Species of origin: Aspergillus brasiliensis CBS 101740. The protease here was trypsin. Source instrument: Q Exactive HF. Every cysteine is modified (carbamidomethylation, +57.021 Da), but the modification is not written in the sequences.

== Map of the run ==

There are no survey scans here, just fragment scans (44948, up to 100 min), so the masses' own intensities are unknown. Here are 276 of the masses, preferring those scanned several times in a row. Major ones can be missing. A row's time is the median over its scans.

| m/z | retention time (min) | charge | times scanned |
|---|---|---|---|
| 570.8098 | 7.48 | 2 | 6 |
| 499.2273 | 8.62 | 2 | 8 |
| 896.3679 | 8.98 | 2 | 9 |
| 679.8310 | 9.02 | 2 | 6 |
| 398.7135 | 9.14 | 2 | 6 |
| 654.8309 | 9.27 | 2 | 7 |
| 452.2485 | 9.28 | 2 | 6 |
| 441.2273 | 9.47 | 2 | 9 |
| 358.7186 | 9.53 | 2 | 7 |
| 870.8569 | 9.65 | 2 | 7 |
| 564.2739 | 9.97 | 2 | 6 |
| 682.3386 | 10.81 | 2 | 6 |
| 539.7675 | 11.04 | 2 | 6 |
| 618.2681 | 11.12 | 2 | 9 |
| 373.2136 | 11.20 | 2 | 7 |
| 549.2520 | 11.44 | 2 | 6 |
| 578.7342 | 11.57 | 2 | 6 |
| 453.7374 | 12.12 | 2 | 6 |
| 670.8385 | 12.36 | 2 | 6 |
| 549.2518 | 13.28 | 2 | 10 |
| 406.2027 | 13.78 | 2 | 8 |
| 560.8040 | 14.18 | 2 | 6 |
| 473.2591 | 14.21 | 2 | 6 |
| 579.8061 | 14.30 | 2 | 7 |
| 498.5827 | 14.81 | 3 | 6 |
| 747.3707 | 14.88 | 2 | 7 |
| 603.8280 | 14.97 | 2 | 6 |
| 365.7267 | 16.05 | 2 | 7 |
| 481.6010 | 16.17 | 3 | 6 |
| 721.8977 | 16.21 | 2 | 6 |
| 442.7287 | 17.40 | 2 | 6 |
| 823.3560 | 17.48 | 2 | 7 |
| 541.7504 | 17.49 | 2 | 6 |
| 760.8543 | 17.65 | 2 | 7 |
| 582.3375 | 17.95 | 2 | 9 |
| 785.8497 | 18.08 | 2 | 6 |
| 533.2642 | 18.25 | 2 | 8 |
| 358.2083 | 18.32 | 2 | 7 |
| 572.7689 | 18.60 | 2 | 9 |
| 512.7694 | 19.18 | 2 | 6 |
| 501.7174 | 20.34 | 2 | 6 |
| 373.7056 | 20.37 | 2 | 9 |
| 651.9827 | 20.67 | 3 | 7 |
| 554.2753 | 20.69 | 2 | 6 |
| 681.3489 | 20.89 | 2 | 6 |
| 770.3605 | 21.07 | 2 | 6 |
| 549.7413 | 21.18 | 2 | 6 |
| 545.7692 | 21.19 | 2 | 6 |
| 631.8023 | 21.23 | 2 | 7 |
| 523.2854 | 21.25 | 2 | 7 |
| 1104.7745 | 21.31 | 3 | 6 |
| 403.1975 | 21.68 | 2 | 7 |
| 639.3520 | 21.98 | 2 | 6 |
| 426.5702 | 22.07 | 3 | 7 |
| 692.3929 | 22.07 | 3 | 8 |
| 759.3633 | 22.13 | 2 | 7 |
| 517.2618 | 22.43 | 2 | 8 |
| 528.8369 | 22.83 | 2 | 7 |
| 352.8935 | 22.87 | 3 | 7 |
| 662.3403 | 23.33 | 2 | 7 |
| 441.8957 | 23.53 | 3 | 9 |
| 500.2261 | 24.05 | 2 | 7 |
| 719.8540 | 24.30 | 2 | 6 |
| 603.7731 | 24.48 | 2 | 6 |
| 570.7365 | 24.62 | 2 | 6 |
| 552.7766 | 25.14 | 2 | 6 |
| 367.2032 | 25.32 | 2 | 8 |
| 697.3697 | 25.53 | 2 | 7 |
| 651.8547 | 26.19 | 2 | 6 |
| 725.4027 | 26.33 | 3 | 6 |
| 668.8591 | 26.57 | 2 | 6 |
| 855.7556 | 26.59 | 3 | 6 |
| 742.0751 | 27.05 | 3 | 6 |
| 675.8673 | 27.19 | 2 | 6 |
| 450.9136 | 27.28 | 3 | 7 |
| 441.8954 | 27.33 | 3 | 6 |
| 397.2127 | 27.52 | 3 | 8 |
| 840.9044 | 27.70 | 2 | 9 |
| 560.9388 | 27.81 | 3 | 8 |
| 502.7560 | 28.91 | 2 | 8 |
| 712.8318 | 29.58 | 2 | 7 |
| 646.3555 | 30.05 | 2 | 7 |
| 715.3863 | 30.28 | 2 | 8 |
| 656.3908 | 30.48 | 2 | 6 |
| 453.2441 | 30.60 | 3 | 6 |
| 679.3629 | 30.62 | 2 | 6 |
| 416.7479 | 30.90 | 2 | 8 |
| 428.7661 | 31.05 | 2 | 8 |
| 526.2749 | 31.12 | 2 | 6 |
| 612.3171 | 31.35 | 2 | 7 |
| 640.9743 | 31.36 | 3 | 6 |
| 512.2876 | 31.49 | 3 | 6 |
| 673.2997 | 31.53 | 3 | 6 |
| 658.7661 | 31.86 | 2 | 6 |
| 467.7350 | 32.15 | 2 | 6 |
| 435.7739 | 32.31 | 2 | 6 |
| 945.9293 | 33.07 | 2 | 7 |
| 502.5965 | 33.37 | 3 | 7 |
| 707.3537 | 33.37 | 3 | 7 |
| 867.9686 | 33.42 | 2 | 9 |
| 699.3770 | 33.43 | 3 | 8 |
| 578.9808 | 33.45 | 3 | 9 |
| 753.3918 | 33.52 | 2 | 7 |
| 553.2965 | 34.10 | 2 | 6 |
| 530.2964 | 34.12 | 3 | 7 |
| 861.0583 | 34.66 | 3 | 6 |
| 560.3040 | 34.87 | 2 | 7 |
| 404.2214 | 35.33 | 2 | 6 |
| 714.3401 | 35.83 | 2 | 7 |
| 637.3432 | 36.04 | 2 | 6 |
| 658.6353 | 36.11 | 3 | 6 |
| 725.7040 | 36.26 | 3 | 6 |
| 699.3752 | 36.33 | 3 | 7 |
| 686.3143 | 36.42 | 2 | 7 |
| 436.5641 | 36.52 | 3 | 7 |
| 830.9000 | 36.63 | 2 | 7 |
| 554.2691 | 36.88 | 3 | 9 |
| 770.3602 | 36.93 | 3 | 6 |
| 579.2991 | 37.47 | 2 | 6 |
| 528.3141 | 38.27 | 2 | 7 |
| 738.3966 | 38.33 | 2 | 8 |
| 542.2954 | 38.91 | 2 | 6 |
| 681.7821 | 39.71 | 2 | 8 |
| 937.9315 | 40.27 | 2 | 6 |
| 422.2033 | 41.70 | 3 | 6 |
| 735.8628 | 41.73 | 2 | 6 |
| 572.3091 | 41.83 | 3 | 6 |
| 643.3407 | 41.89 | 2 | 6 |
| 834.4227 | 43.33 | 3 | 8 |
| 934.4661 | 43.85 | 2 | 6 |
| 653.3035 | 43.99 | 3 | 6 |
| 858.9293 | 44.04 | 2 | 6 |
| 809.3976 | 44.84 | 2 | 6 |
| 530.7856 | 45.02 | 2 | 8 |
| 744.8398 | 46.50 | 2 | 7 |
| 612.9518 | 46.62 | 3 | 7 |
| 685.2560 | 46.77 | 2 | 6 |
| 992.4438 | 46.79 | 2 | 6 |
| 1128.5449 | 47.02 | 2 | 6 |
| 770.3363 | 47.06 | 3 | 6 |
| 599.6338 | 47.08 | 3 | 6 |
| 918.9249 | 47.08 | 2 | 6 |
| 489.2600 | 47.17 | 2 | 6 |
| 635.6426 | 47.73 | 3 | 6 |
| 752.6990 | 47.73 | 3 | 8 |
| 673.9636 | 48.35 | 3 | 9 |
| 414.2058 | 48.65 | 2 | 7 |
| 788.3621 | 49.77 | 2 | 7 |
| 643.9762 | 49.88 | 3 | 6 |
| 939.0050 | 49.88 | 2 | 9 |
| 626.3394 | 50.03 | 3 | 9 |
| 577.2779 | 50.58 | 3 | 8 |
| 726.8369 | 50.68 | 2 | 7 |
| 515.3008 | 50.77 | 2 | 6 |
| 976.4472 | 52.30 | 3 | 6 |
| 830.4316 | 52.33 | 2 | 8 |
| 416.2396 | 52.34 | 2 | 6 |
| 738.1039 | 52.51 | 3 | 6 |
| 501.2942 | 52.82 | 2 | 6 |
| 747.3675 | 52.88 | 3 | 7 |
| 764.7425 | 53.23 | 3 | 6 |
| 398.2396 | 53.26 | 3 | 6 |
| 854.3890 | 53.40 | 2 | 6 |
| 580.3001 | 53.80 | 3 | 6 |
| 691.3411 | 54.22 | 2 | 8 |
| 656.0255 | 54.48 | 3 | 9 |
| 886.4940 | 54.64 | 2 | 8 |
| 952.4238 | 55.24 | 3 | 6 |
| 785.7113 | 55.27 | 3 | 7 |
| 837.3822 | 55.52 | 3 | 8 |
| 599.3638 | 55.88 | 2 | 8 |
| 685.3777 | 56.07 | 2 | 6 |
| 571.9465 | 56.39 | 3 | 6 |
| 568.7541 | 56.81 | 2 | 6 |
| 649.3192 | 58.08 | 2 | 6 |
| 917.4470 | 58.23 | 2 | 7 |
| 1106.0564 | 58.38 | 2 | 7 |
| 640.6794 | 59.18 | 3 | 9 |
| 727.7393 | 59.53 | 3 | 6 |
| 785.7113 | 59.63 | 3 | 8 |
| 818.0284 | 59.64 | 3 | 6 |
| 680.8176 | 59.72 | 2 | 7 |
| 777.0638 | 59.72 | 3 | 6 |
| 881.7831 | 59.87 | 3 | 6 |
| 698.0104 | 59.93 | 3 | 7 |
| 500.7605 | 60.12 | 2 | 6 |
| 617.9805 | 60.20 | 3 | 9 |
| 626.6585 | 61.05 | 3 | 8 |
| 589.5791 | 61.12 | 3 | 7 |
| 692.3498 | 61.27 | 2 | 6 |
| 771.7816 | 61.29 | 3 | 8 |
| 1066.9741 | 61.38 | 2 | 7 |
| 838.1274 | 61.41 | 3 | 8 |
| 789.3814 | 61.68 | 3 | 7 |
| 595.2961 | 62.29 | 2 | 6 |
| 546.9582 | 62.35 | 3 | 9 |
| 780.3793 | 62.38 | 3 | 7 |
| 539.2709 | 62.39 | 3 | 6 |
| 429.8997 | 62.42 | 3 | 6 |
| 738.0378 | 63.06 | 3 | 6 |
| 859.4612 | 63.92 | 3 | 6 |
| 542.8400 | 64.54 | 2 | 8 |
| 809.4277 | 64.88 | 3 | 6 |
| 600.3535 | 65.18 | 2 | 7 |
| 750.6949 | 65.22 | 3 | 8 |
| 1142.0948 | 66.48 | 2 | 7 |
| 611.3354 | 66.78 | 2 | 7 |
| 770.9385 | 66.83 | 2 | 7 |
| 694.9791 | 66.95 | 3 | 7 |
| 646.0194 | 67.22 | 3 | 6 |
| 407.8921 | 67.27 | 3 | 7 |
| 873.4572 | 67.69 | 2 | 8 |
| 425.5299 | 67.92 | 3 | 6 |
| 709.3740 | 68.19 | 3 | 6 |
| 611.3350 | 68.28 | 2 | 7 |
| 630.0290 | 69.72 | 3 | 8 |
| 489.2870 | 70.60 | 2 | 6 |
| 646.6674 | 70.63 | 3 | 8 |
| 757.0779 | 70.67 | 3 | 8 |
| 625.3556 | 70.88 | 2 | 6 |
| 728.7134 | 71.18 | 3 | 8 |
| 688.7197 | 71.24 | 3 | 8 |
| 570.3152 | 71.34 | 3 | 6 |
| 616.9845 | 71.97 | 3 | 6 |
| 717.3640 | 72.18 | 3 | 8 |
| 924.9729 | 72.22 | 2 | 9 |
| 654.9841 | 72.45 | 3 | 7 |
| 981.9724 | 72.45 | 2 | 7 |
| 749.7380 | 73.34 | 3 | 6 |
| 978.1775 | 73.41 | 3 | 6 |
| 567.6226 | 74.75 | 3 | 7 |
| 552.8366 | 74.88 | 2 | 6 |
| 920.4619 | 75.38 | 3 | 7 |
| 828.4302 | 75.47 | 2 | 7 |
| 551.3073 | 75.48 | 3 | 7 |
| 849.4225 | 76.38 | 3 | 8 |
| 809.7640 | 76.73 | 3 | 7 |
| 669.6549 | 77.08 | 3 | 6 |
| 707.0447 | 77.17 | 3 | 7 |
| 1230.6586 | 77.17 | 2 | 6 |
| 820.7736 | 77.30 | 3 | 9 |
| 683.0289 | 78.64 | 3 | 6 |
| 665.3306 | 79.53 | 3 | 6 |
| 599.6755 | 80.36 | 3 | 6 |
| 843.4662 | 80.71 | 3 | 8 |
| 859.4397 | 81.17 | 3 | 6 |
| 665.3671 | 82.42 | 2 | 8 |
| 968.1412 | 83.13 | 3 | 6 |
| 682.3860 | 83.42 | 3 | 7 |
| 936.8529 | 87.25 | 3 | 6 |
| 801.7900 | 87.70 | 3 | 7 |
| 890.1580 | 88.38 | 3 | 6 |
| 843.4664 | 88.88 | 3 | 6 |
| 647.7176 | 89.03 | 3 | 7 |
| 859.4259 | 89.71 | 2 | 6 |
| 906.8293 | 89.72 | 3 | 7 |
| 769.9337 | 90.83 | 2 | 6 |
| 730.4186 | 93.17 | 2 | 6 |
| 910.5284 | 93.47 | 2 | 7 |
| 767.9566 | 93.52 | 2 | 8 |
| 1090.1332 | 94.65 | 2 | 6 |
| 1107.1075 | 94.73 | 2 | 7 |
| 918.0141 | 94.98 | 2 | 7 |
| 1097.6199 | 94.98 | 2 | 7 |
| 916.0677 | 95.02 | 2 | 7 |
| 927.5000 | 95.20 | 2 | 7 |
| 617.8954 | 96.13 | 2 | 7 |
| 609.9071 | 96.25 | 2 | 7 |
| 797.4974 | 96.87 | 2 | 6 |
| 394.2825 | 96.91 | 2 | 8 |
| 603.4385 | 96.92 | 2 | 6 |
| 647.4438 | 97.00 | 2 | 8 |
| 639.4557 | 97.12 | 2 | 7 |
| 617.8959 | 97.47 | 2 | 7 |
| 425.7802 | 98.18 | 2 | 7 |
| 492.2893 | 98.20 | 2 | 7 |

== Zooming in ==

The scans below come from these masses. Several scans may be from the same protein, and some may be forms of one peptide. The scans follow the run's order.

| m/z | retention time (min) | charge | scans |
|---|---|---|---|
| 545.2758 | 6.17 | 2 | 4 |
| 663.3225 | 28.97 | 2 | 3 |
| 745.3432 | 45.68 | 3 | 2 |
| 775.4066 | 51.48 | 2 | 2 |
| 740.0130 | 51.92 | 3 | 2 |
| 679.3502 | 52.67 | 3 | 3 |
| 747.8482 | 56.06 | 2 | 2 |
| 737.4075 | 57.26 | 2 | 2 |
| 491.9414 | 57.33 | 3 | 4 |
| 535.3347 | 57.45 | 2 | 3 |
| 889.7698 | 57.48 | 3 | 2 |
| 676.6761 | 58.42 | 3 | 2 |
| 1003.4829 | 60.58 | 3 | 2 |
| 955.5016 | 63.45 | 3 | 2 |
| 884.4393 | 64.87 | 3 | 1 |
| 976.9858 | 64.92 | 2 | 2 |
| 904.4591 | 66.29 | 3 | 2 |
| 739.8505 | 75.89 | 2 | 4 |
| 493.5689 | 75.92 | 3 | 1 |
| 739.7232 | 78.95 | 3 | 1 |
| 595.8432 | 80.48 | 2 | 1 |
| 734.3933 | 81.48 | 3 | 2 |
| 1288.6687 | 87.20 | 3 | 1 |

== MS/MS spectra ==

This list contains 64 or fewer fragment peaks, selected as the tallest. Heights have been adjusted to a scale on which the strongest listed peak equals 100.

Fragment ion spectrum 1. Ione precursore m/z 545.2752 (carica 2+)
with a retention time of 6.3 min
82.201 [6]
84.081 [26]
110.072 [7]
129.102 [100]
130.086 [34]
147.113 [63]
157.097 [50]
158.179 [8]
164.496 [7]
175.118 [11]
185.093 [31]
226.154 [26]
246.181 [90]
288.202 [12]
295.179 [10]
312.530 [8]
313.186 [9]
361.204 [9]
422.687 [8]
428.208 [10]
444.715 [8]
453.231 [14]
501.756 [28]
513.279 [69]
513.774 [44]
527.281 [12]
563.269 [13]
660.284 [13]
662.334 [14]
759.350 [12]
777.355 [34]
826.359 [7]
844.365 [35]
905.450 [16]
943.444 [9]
First choice: SPKDVSDDVK
Certainty: near certain, 99%
Could also be: n/a
Ion assignments: {"imm. K-NH3": 84.08, "y1-H2O": 129.10, "y1-NH3": 130.09, "y1": 147.11, "a2": 157.10, "b2": 185.09, "int PK": 226.15, "y2": 246.18, "b3-H2O": 295.18, "b3": 313.19, "y3": 361.20, "b8 2+": 422.69, "b4": 428.21, "y8-NH3 2+": 444.72, "y8 2+": 453.23, "y9 2+": 501.76, "b5": 527.28, "y5": 563.27, "y6": 662.33, "y7-H2O": 759.35, "y7": 777.36, "b8-H2O": 826.36, "b8": 844.37, "y8": 905.45, "b9": 943.44}

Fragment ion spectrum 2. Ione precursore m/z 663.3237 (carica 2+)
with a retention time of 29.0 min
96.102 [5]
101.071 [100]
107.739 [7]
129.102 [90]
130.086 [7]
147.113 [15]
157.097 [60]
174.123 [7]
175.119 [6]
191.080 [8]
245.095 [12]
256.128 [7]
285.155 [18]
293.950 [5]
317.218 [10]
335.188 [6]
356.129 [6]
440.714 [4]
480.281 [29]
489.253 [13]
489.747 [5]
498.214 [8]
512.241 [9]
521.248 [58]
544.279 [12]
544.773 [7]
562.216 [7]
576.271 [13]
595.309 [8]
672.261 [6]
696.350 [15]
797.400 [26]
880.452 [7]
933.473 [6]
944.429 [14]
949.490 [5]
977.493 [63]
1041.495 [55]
First choice: GVQPM(+15.99)TTDYGIK
Certainty: near certain, 99%
Could also be: n/a
Ion assignments: {"imm. Q": 101.07, "a2": 129.10, "y1-NH3": 130.09, "y1": 147.11, "b2": 157.10, "int PM(+15.99)": 245.10, "b3": 285.16, "y3": 317.22, "y4": 480.28, "y9-CH4SO 2+": 489.25, "y9-H2O 2+": 512.24, "y9 2+": 521.25, "int PM(+15.99)TTD": 562.22, "y10-H2O 2+": 576.27, "y5": 595.31, "y6": 696.35, "y7": 797.40, "y8": 944.43, "y9-CH4SO": 977.49, "y9": 1041.50}

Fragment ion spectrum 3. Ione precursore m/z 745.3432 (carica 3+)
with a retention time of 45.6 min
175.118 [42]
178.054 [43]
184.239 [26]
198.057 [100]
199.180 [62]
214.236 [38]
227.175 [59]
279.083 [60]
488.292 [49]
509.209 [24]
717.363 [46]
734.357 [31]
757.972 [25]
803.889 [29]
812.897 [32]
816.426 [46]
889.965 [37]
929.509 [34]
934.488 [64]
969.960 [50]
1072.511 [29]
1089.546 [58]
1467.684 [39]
First choice: M(+15.99)MQGFGVNTYCLVNDKGQR
Certainty: toss-up, 60%
Could also be: MM(+15.99)QGFGVNTYCLVNDKGQR (long shot, 30%)
Same sequence; the site is what is uncertain.
Ion assignments for the leading candidate: {"y1": 175.12, "b2": 279.08, "y4": 488.29, "y6": 717.36, "y12 2+": 734.36, "y14-NH3 2+": 803.89, "y7": 816.43, "y8": 929.51, "y17-NH3 2+": 969.96, "y9-NH3": 1072.51, "y9": 1089.55, "y12": 1467.68}

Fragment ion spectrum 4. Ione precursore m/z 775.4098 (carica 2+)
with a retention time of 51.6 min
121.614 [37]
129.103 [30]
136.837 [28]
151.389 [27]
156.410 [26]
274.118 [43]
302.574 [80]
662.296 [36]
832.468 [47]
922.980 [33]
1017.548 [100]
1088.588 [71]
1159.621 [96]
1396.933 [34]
First choice: FSGVAAGQACTIVLR
Certainty: very likely, 90%
Could also be: n/a
Ion assignments: {"b3-H2O": 274.12, "y7": 832.47, "y9": 1017.55, "y10": 1088.59, "y11": 1159.62}

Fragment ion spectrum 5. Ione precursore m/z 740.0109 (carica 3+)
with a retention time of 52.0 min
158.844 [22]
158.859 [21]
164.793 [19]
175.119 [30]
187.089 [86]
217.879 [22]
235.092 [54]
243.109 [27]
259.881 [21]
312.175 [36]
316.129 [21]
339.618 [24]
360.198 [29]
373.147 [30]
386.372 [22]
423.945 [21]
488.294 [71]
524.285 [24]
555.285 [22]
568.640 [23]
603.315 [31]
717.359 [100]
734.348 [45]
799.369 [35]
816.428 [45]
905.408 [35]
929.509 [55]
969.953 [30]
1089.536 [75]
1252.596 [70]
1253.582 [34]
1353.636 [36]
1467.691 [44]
First choice: MMQGFGVNTYCLVNDKGQR
Certainty: near certain, 99%
Could also be: n/a
Ion assignments: {"y1": 175.12, "a2": 235.09, "y3": 360.20, "y4": 488.29, "y5": 603.32, "y6": 717.36, "y12 2+": 734.35, "y7": 816.43, "y8": 929.51, "y17-NH3 2+": 969.95, "y9": 1089.54, "y10": 1252.60, "y11": 1353.64, "y12": 1467.69}

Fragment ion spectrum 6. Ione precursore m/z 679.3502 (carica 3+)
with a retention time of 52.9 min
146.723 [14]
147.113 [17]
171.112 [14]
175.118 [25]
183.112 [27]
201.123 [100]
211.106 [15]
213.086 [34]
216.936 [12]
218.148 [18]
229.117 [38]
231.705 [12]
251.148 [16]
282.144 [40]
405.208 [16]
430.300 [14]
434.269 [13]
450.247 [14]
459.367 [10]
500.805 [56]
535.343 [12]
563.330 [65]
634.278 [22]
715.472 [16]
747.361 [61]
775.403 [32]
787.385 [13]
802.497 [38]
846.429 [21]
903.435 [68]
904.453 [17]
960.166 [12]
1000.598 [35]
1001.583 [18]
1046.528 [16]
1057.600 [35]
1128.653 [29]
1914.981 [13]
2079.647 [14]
First choice: LHQAIPDLSSAGVLNDTER
Certainty: near certain, 99%
Could also be: n/a
Ion assignments: {"y1": 175.12, "b2": 251.15, "y3": 405.21, "b4": 450.25, "b5": 563.33, "y5": 634.28, "y6": 747.36, "b7": 775.40, "y7": 846.43}
Looks chimeric with: EVAGPTSTLALVAK, charge 2, m/z 678.89; its peaks: y1 147.11, y2 218.15, b2 229.12, y4 430.30, y7 715.47, y8 802.50, y10 1000.60, y12 1128.65

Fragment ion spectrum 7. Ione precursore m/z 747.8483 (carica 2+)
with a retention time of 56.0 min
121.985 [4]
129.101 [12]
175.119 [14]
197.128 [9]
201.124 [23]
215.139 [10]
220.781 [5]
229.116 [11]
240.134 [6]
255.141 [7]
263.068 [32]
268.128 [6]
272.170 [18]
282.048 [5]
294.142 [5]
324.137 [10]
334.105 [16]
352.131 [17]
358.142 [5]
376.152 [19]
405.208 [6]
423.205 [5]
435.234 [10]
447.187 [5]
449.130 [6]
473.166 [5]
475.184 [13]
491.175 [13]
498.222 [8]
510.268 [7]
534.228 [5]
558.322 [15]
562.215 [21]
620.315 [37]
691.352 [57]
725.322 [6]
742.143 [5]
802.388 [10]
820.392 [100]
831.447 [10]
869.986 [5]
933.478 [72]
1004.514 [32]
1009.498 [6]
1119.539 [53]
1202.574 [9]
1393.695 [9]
First choice: DLM(+15.99)DAIEAGQYPR
Certainty: near certain, 99%
Could also be: n/a
Ion assignments: {"y1": 175.12, "a2": 201.12, "b2": 229.12, "y2-NH3": 255.14, "int M(+15.99)D": 263.07, "y2": 272.17, "int M(+15.99)DA": 334.11, "b3-H2O": 358.14, "b3": 376.15, "y3": 435.23, "int LM(+15.99)DA": 447.19, "b4-H2O": 473.17, "b4": 491.18, "b5": 562.22, "y5": 620.32, "y6": 691.35, "y7-H2O": 802.39, "y7": 820.39, "y8": 933.48, "y9": 1004.51, "y10": 1119.54, "y11-CH4SO": 1202.57}

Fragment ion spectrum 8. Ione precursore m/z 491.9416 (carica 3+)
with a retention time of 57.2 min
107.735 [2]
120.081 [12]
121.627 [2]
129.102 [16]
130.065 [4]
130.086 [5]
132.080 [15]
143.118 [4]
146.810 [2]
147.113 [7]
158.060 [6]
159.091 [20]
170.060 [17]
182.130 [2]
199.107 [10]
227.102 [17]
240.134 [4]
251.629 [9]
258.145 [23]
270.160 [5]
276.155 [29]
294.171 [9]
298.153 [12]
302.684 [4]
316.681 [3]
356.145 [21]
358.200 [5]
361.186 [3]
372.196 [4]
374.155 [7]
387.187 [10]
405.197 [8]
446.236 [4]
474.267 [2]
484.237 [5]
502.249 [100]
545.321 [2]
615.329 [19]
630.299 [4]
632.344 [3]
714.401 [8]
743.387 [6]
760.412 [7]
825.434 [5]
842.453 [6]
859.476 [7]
First choice: WKFGIQVIPEEK
Certainty: near certain, 99%
Could also be: n/a
Ion assignments: {"imm. F": 120.08, "y1-H2O": 129.10, "y1-NH3": 130.09, "y1": 147.11, "imm. W": 159.09, "int PE-CO": 199.11, "int PE": 227.10, "y4 2+": 251.63, "y2-H2O": 258.15, "y2": 276.16, "b2-NH3": 298.15, "b5 2+": 316.68, "int PEE": 356.15, "b6-NH3 2+": 372.20, "y3-H2O": 387.19, "y3": 405.20, "int FGIQ": 446.24, "y4-H2O": 484.24, "y4": 502.25, "y5": 615.33, "b5": 632.34, "y6": 714.40, "b6-NH3": 743.39, "b6": 760.41, "y7-NH3": 825.43, "y7": 842.45, "b7": 859.48}

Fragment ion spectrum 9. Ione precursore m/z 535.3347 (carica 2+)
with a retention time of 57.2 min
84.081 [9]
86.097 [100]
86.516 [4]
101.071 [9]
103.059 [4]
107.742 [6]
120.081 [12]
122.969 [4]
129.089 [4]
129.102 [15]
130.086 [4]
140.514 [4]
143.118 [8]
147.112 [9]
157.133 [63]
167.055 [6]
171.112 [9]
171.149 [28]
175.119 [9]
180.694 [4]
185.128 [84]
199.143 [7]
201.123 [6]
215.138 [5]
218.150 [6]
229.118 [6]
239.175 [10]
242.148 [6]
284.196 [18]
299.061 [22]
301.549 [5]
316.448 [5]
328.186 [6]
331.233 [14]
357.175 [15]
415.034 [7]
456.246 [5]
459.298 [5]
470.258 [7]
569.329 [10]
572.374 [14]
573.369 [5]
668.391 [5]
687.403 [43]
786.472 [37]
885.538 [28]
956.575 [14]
First choice: LAVVDLQLAK
Certainty: near certain, 99%
Could also be: n/a
Ion assignments: {"imm. K-NH3": 84.08, "imm. L/I": 86.10, "imm. Q": 101.07, "y1-H2O": 129.10, "y1-NH3": 130.09, "int AV-CO": 143.12, "y1": 147.11, "a2": 157.13, "int AV": 171.11, "int VV-CO": 171.15, "b2": 185.13, "int VV": 199.14, "y2-NH3": 201.12, "y2": 218.15, "int DL": 229.12, "int LQ": 242.15, "b3": 284.20, "int VDL": 328.19, "y3": 331.23, "int DLQ": 357.18, "int VDLQ": 456.25, "int DLQL": 470.26, "y5": 572.37, "y6": 687.40, "y7": 786.47, "y8": 885.54, "y9": 956.58}

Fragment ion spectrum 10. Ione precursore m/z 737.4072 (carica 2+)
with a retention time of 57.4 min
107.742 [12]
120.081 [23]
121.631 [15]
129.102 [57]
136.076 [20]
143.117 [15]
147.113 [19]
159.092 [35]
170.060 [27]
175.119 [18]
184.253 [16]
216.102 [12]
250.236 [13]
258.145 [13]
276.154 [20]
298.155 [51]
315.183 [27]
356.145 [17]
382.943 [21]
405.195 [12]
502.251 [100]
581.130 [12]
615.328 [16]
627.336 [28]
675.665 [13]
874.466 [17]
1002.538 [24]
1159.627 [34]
Same neutral mass as scan 8, at another charge and at about the same time. The peaks in common include scan 8's y1, y2, y3, y4 and y5.
First choice: WKFGIQVIPEEK
Certainty: near certain, 99%
Could also be: n/a
Ion assignments: {"imm. F": 120.08, "y1-H2O": 129.10, "y1": 147.11, "imm. W": 159.09, "y2-H2O": 258.15, "y2": 276.15, "b2-NH3": 298.16, "b2": 315.18, "int PEE": 356.15, "y3": 405.20, "y4": 502.25, "y5": 615.33, "y10": 1159.63}

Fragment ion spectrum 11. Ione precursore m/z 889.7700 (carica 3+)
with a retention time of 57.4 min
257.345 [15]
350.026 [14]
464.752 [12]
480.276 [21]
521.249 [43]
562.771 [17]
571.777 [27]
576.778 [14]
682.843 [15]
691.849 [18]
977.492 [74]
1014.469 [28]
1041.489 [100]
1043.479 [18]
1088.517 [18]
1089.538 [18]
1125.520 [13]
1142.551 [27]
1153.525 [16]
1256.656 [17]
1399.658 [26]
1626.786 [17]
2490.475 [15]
Relative to scan 2, this peptide measures about 1341.66 Da heavier. Shared peaks include scan 2's y4, y9 and y9 2+. Shifted by that mass: that scan's b3 to 1626.79 (b15 here).
First choice: QDDLARDTVQLSGVQPM(+15.99)TTDYGIK
Certainty: toss-up, 60%
Could also be: n/a
Ion assignments: {"y4": 480.28, "y9 2+": 521.25, "b10-H2O 2+": 562.77, "b10 2+": 571.78, "y9-CH4SO": 977.49, "b9": 1014.47, "y9": 1041.49, "y20-H2O 2+": 1089.54, "b10-NH3": 1125.52, "b10": 1142.55, "b13": 1399.66, "b15": 1626.79}

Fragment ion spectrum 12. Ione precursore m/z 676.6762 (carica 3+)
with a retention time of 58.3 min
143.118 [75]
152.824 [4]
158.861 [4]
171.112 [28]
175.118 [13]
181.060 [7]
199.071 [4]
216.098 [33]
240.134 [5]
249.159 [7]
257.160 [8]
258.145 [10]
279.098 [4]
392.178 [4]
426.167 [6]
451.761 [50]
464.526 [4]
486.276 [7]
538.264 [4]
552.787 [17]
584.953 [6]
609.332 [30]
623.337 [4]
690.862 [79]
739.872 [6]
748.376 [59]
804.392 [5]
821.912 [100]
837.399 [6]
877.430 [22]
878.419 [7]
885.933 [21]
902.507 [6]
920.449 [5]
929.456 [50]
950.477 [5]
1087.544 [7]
First choice: GLSQFDYLSDSAQIATRR
Certainty: near certain, 99%
Could also be: n/a
Ion assignments: {"a2": 143.12, "b2": 171.11, "y1": 175.12, "int SQ": 216.10, "b3-H2O": 240.13, "b3": 258.15, "int DY": 279.10, "int DYL": 392.18, "int FDY": 426.17, "y8 2+": 451.76, "y4-NH3": 486.28, "y10 2+": 552.79, "y11 2+": 609.33, "y12 2+": 690.86, "y13 2+": 748.38, "y14 2+": 821.91, "y15-NH3 2+": 877.43, "y15 2+": 885.93, "y8": 902.51, "y16-H2O 2+": 920.45, "y16 2+": 929.46, "y10-NH3": 1087.54}

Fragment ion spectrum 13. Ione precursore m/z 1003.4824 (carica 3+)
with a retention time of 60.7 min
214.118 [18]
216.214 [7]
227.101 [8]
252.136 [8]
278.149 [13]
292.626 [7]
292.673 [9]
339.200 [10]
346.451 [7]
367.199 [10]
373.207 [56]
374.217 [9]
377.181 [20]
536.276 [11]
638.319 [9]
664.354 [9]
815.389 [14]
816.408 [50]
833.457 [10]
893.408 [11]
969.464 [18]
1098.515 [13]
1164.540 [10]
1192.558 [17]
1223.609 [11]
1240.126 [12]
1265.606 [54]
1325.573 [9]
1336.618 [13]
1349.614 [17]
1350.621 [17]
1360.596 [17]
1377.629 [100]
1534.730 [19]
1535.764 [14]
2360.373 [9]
First choice: VNYWPNRFDANPPTAPAQGGFATYPEK
Certainty: very likely, 90%
Could also be: n/a
Ion assignments: {"b2": 214.12, "int PE": 227.10, "int PPTA": 367.20, "y3": 373.21, "b3": 377.18, "y4": 536.28, "y16 2+": 816.41, "y9": 969.46, "b9": 1192.56, "y23 2+": 1223.61, "y12": 1265.61, "b11-NH3": 1360.60, "b11": 1377.63, "y15": 1534.73}

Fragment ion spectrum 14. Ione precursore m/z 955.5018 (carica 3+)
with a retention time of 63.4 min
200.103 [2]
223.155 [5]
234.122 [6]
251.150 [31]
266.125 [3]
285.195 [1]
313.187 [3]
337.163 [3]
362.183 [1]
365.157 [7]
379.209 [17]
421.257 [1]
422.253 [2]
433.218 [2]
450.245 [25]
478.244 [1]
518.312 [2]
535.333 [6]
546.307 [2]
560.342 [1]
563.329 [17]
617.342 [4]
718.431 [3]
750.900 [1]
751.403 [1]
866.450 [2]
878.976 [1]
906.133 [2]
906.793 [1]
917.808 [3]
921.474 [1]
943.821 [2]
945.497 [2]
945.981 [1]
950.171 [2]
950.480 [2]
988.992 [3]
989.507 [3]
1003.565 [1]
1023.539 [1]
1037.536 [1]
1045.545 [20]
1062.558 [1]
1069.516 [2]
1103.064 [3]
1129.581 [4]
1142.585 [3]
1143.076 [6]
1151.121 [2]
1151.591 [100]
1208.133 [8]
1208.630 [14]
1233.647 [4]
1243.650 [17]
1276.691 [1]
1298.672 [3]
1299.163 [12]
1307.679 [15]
Compared with scan 6, this peptide measures about 828.45 Da heavier. Shared peaks include that scan's b2, b4 and b5. Shifted by that mass: that scan's y1 to 1003.57 (y8 here), y3 to 1233.65 (y10 here).
First choice: LHQAIPDLSSAGVLNDTERETPVFVR
Certainty: near certain, 99%
Could also be: n/a
Ion assignments: {"int QA": 200.10, "a2": 223.16, "b2": 251.15, "int HQ": 266.13, "int QAI": 313.19, "int HQA": 337.16, "b3-NH3": 362.18, "b3": 379.21, "y3": 421.26, "a4": 422.25, "b4-NH3": 433.22, "b4": 450.25, "a5": 535.33, "b5-NH3": 546.31, "b5": 563.33, "y10 2+": 617.34, "y6": 718.43, "y15 2+": 866.45, "y25 3+": 917.81, "y17 2+": 945.50, "y18 2+": 988.99, "y8": 1003.57, "y19 2+": 1045.55, "b10": 1062.56, "y20 2+": 1103.06, "y21-H2O 2+": 1142.59, "y21-NH3 2+": 1143.08, "y21 2+": 1151.59, "y22 2+": 1208.13, "y22 2+ M+1": 1208.63, "y10": 1233.65, "y23 2+": 1243.65, "y24-H2O 2+": 1298.67, "y24-NH3 2+": 1299.16, "y24 2+": 1307.68}

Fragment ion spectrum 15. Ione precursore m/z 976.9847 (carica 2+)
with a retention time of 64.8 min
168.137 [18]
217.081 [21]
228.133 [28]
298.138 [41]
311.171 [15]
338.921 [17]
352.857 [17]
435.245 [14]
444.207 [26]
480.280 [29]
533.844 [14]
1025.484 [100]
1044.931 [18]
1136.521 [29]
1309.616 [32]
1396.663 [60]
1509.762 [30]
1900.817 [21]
First choice: DTVQLSGVQPMTTDYGIK
Certainty: very likely, 90%
Could also be: n/a
Ion assignments: {"b2": 217.08, "int VQ": 228.13, "b3-H2O": 298.14, "b4": 444.21, "y4": 480.28, "y9": 1025.48, "y10-NH3": 1136.52, "y13": 1396.66, "y14": 1509.76}

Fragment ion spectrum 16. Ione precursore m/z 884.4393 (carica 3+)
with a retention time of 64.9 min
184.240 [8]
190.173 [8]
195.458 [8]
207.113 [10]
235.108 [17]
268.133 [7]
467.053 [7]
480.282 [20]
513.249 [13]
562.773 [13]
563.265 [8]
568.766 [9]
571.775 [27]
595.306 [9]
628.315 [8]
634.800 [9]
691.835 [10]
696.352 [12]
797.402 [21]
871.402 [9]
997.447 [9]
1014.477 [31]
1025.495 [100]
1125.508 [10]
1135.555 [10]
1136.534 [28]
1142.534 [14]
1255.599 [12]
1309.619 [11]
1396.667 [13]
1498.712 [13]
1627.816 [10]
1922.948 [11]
Against scan 15, the neutral mass is about 698.34 Da heavier. Recurring here: that scan's y4, y9 and y13. Shifted by that mass: that scan's b4 to 1142.53 (b10 here).
First choice: QDDLARDTVQLSGVQPMTTDYGIK
Certainty: very likely, 90%
Could also be: n/a
Ion assignments: {"y4": 480.28, "y9 2+": 513.25, "b10-H2O 2+": 562.77, "b10-NH3 2+": 563.27, "y10-NH3 2+": 568.77, "b10 2+": 571.78, "y5": 595.31, "b11 2+": 628.32, "b13-NH3 2+": 691.84, "y6": 696.35, "y7": 797.40, "b9-NH3": 997.45, "b9": 1014.48, "y9": 1025.50, "b10-NH3": 1125.51, "y10-H2O": 1135.56, "y10-NH3": 1136.53, "b10": 1142.53, "y13": 1396.67}

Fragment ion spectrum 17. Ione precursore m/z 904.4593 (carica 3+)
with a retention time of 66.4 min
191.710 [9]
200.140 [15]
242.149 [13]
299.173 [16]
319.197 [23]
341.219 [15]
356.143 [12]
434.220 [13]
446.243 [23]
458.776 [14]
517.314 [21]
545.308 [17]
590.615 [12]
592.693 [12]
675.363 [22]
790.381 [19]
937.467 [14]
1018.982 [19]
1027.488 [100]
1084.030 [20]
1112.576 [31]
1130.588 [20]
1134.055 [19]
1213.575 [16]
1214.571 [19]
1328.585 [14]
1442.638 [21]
First choice: FGIQVIPEEKKNDFEFDIQDATK
Certainty: near certain, 99%
Could also be: n/a
Ion assignments: {"int IQ": 242.15, "int GIQ": 299.17, "y3": 319.20, "int IQV": 341.22, "int PEE": 356.14, "y4": 434.22, "b4": 446.24, "a5": 517.31, "b5": 545.31, "y6": 675.36, "y7": 790.38, "y8": 937.47, "b17 2+": 1018.98, "y17 2+": 1027.49, "y18 2+": 1084.03, "b19-H2O 2+": 1130.59, "y10": 1213.58, "y10 M+1": 1214.57, "y11": 1328.59, "y12": 1442.64}

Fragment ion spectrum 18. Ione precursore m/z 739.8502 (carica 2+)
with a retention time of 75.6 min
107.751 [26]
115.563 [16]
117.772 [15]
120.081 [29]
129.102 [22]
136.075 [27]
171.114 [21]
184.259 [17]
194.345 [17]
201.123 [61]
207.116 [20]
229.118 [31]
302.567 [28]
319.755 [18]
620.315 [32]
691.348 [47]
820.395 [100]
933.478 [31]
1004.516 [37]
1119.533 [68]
Against scan 7, this peptide measures about 16.00 Da lighter. The peaks in common include scan 7's b2, y5, y6, y7, y8, y9 and y10.
First choice: DLMDAIEAGQYPR
Certainty: near certain, 99%
Could also be: n/a
Ion assignments: {"imm. Y": 136.08, "a2": 201.12, "b2": 229.12, "y5": 620.32, "y6": 691.35, "y7": 820.40, "y8": 933.48, "y9": 1004.52, "y10": 1119.53}

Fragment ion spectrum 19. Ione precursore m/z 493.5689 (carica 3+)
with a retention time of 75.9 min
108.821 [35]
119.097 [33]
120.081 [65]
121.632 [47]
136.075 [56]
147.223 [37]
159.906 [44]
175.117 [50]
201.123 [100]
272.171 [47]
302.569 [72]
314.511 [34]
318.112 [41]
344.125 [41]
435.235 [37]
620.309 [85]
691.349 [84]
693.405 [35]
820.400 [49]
The same neutral mass as scan 18, in a different charge state and at about the same time. Shared peaks include that scan's y5, y6 and y7.
First choice: DLMDAIEAGQYPR
Certainty: near certain, 99%
Could also be: n/a
Ion assignments: {"imm. Y": 136.08, "y1": 175.12, "a2": 201.12, "y2": 272.17, "int MDA": 318.11, "y3": 435.24, "y5": 620.31, "y6": 691.35, "y7": 820.40}

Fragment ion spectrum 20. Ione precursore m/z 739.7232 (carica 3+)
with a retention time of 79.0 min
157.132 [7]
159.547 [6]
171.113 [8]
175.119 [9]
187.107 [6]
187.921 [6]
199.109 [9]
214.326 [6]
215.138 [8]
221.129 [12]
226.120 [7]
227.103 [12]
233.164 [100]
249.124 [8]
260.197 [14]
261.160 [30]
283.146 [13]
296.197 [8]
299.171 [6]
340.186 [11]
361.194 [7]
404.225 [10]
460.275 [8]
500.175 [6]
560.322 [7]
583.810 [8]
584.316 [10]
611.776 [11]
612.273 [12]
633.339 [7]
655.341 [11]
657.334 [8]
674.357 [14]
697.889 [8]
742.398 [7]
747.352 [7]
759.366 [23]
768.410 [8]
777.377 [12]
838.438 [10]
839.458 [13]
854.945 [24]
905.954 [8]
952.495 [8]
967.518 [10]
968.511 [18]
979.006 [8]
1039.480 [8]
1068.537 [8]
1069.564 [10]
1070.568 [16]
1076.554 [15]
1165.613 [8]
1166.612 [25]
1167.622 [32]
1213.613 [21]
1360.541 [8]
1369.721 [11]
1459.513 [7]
First choice: FIFTPELGVHSLVW(+15.99)DEALK
Certainty: toss-up, 40%
Could also be: n/a
Ion assignments: {"a2": 233.16, "y2": 260.20, "b2": 261.16, "int PEL": 340.19, "y4": 460.28, "int PELGVH": 633.34, "y6-H2O": 759.37, "y6": 777.38, "y15 2+": 854.95, "y17 2+": 979.01, "y9": 1076.55, "y10": 1213.61, "y12": 1369.72}

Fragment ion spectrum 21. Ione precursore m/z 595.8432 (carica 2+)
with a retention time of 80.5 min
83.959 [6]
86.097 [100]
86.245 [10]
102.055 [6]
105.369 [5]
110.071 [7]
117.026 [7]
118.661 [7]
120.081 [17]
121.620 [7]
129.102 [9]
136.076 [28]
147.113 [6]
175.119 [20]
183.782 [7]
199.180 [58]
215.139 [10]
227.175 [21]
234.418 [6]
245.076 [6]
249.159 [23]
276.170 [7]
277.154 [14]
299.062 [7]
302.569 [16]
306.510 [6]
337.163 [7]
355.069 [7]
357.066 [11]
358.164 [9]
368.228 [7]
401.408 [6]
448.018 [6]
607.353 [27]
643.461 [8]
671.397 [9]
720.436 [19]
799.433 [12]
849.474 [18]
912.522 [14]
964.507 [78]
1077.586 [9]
First choice: LLDELTLFAR
Certainty: near certain, 99%
Could also be: n/a
Ion assignments: {"imm. L/I": 86.10, "imm. E": 102.06, "imm. F": 120.08, "y1": 175.12, "a2": 199.18, "int LT": 215.14, "b2": 227.18, "int DE": 245.08, "y5": 607.35, "y6": 720.44, "y7": 849.47, "y8": 964.51, "y9": 1077.59}

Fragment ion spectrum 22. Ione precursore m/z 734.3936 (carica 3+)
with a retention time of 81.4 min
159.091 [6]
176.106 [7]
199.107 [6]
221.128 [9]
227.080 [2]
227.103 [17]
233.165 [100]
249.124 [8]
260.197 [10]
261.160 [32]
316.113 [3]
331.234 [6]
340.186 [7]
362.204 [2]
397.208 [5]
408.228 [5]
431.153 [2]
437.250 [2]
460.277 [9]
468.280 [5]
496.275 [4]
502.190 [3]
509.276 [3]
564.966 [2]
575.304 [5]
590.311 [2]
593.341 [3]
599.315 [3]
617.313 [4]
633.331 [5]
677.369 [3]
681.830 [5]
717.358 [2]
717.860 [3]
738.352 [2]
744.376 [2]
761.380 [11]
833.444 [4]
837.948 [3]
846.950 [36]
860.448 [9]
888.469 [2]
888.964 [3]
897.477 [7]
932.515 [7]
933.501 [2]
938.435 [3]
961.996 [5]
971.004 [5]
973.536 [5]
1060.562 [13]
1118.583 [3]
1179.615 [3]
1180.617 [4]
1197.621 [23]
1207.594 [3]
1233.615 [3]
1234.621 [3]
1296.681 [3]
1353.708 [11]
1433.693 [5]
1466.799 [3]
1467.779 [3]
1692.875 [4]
First choice: FIFTPELGVHSLVWDEALK
Certainty: near certain, 99%
Could also be: n/a
Ion assignments: {"imm. W": 159.09, "int TP": 199.11, "int FT-CO": 221.13, "int PE": 227.10, "a2": 233.17, "int FT": 249.12, "y2": 260.20, "b2": 261.16, "int DEA": 316.11, "y3": 331.23, "int PEL": 340.19, "int IFT": 362.20, "int PELG": 397.21, "b3": 408.23, "int WDE": 431.15, "int VHSL": 437.25, "y4": 460.28, "int PELGV": 496.28, "int WDEA": 502.19, "b4": 509.28, "y5": 575.30, "y10-H2O 2+": 590.31, "y10 2+": 599.32, "int PELGVH": 633.33, "y12 2+": 677.37, "b6-H2O": 717.36, "y6": 761.38, "y15-H2O 2+": 837.95, "y15 2+": 846.95, "y7": 860.45, "y16-H2O 2+": 888.47, "y16-NH3 2+": 888.96, "y16 2+": 897.48, "y17-H2O 2+": 962.00, "y17 2+": 971.00, "y8": 973.54, "y9": 1060.56, "y10-H2O": 1179.62, "y10-H2O M+1": 1180.62, "y10": 1197.62, "y11": 1296.68, "y12": 1353.71, "y13": 1466.80, "y15": 1692.88}

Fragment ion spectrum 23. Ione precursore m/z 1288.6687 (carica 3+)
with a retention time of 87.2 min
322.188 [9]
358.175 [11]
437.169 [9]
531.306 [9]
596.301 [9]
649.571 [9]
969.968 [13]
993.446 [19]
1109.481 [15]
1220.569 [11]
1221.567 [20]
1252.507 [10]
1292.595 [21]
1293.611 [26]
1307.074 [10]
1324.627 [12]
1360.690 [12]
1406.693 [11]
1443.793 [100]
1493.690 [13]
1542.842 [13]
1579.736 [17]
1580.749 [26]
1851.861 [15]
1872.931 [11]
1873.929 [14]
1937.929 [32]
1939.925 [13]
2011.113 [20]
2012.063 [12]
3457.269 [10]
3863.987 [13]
First choice: KNDFEFDIQDATKLWPEELVPIQYIGQLELNR via the M+2 peak
Certainty: toss-up, 60%
Could also be: n/a
Ion assignments: {"b3": 358.18, "y12": 1443.79, "y13": 1542.84, "b15": 1851.86, "y17": 2011.11}

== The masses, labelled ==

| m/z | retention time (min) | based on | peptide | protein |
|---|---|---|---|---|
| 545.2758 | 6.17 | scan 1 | SPKDVSDDVK | 60S ribosomal protein L12 (A0A1L9UTF8) |
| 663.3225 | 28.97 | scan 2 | GVQPM(+15.99)TTDYGIK | Catalase (A0A1L9UYS1) |
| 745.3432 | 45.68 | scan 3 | M(+15.99)MQGFGVNTYCLVNDKGQR (site uncertain) | Catalase (A0A1L9UYS1) |
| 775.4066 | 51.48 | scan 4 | FSGVAAGQACTIVLR | T-complex protein 1 subunit beta (A0A1L9UTF2) |
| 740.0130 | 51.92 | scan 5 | MMQGFGVNTYCLVNDKGQR | Catalase (A0A1L9UYS1) |
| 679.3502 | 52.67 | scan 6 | LHQAIPDLSSAGVLNDTER | Catalase (A0A1L9UYS1) |
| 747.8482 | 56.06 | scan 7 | DLM(+15.99)DAIEAGQYPR | Catalase (A0A1L9UYS1) |
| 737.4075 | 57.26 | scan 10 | WKFGIQVIPEEK | Catalase (A0A1L9UYS1) |
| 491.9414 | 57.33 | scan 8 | WKFGIQVIPEEK | Catalase (A0A1L9UYS1) |
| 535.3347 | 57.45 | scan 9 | LAVVDLQLAK | Catalase (A0A1L9UYS1) |
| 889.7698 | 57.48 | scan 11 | QDDLARDTVQLSGVQPM(+15.99)TTDYGIK (uncertain) | Catalase (A0A1L9UYS1), if the peptide is right |
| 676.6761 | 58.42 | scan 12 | GLSQFDYLSDSAQIATRR | Catalase (A0A1L9UYS1) |
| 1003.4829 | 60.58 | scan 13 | VNYWPNRFDANPPTAPAQGGFATYPEK | Catalase (A0A1L9UYS1) |
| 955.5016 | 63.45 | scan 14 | LHQAIPDLSSAGVLNDTERETPVFVR | Catalase (A0A1L9UYS1) |
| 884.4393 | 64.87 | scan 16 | QDDLARDTVQLSGVQPMTTDYGIK | Catalase (A0A1L9UYS1) |
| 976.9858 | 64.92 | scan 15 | DTVQLSGVQPMTTDYGIK | Catalase (A0A1L9UYS1) |
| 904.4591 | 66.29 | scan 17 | FGIQVIPEEKKNDFEFDIQDATK | Catalase (A0A1L9UYS1) |
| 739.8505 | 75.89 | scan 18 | DLMDAIEAGQYPR | Catalase (A0A1L9UYS1) |
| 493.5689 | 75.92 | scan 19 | DLMDAIEAGQYPR | Catalase (A0A1L9UYS1) |
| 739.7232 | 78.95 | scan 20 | FIFTPELGVHSLVW(+15.99)DEALK (only a guess) | Catalase (A0A1L9UYS1), if the peptide is right |
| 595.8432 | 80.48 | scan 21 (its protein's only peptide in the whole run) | LLDELTLFAR | ER membrane protein complex subunit 2 (A0A1L9U4P4) (rests on one peptide) |
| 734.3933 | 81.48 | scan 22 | FIFTPELGVHSLVWDEALK | Catalase (A0A1L9UYS1) |
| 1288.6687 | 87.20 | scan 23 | KNDFEFDIQDATKLWPEELVPIQYIGQLELNR via the M+2 peak (uncertain) | Catalase (A0A1L9UYS1), if the peptide is right |

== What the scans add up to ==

- Scans 2, 3, 5, 6, 7, 8, 9, 10, 12, 13, 14, 15, 16, 17, 18, 19 and 22: 13 peptides of Catalase (ASPBRDRAFT_35995, A0A1L9UYS1). These scans cover residues 12-35, 91-116, 219-237, 242-260, 272-309, 409-435, 494-503 and 528-545 of its 723 residues. Scans 11, 20 and 23 may belong here too.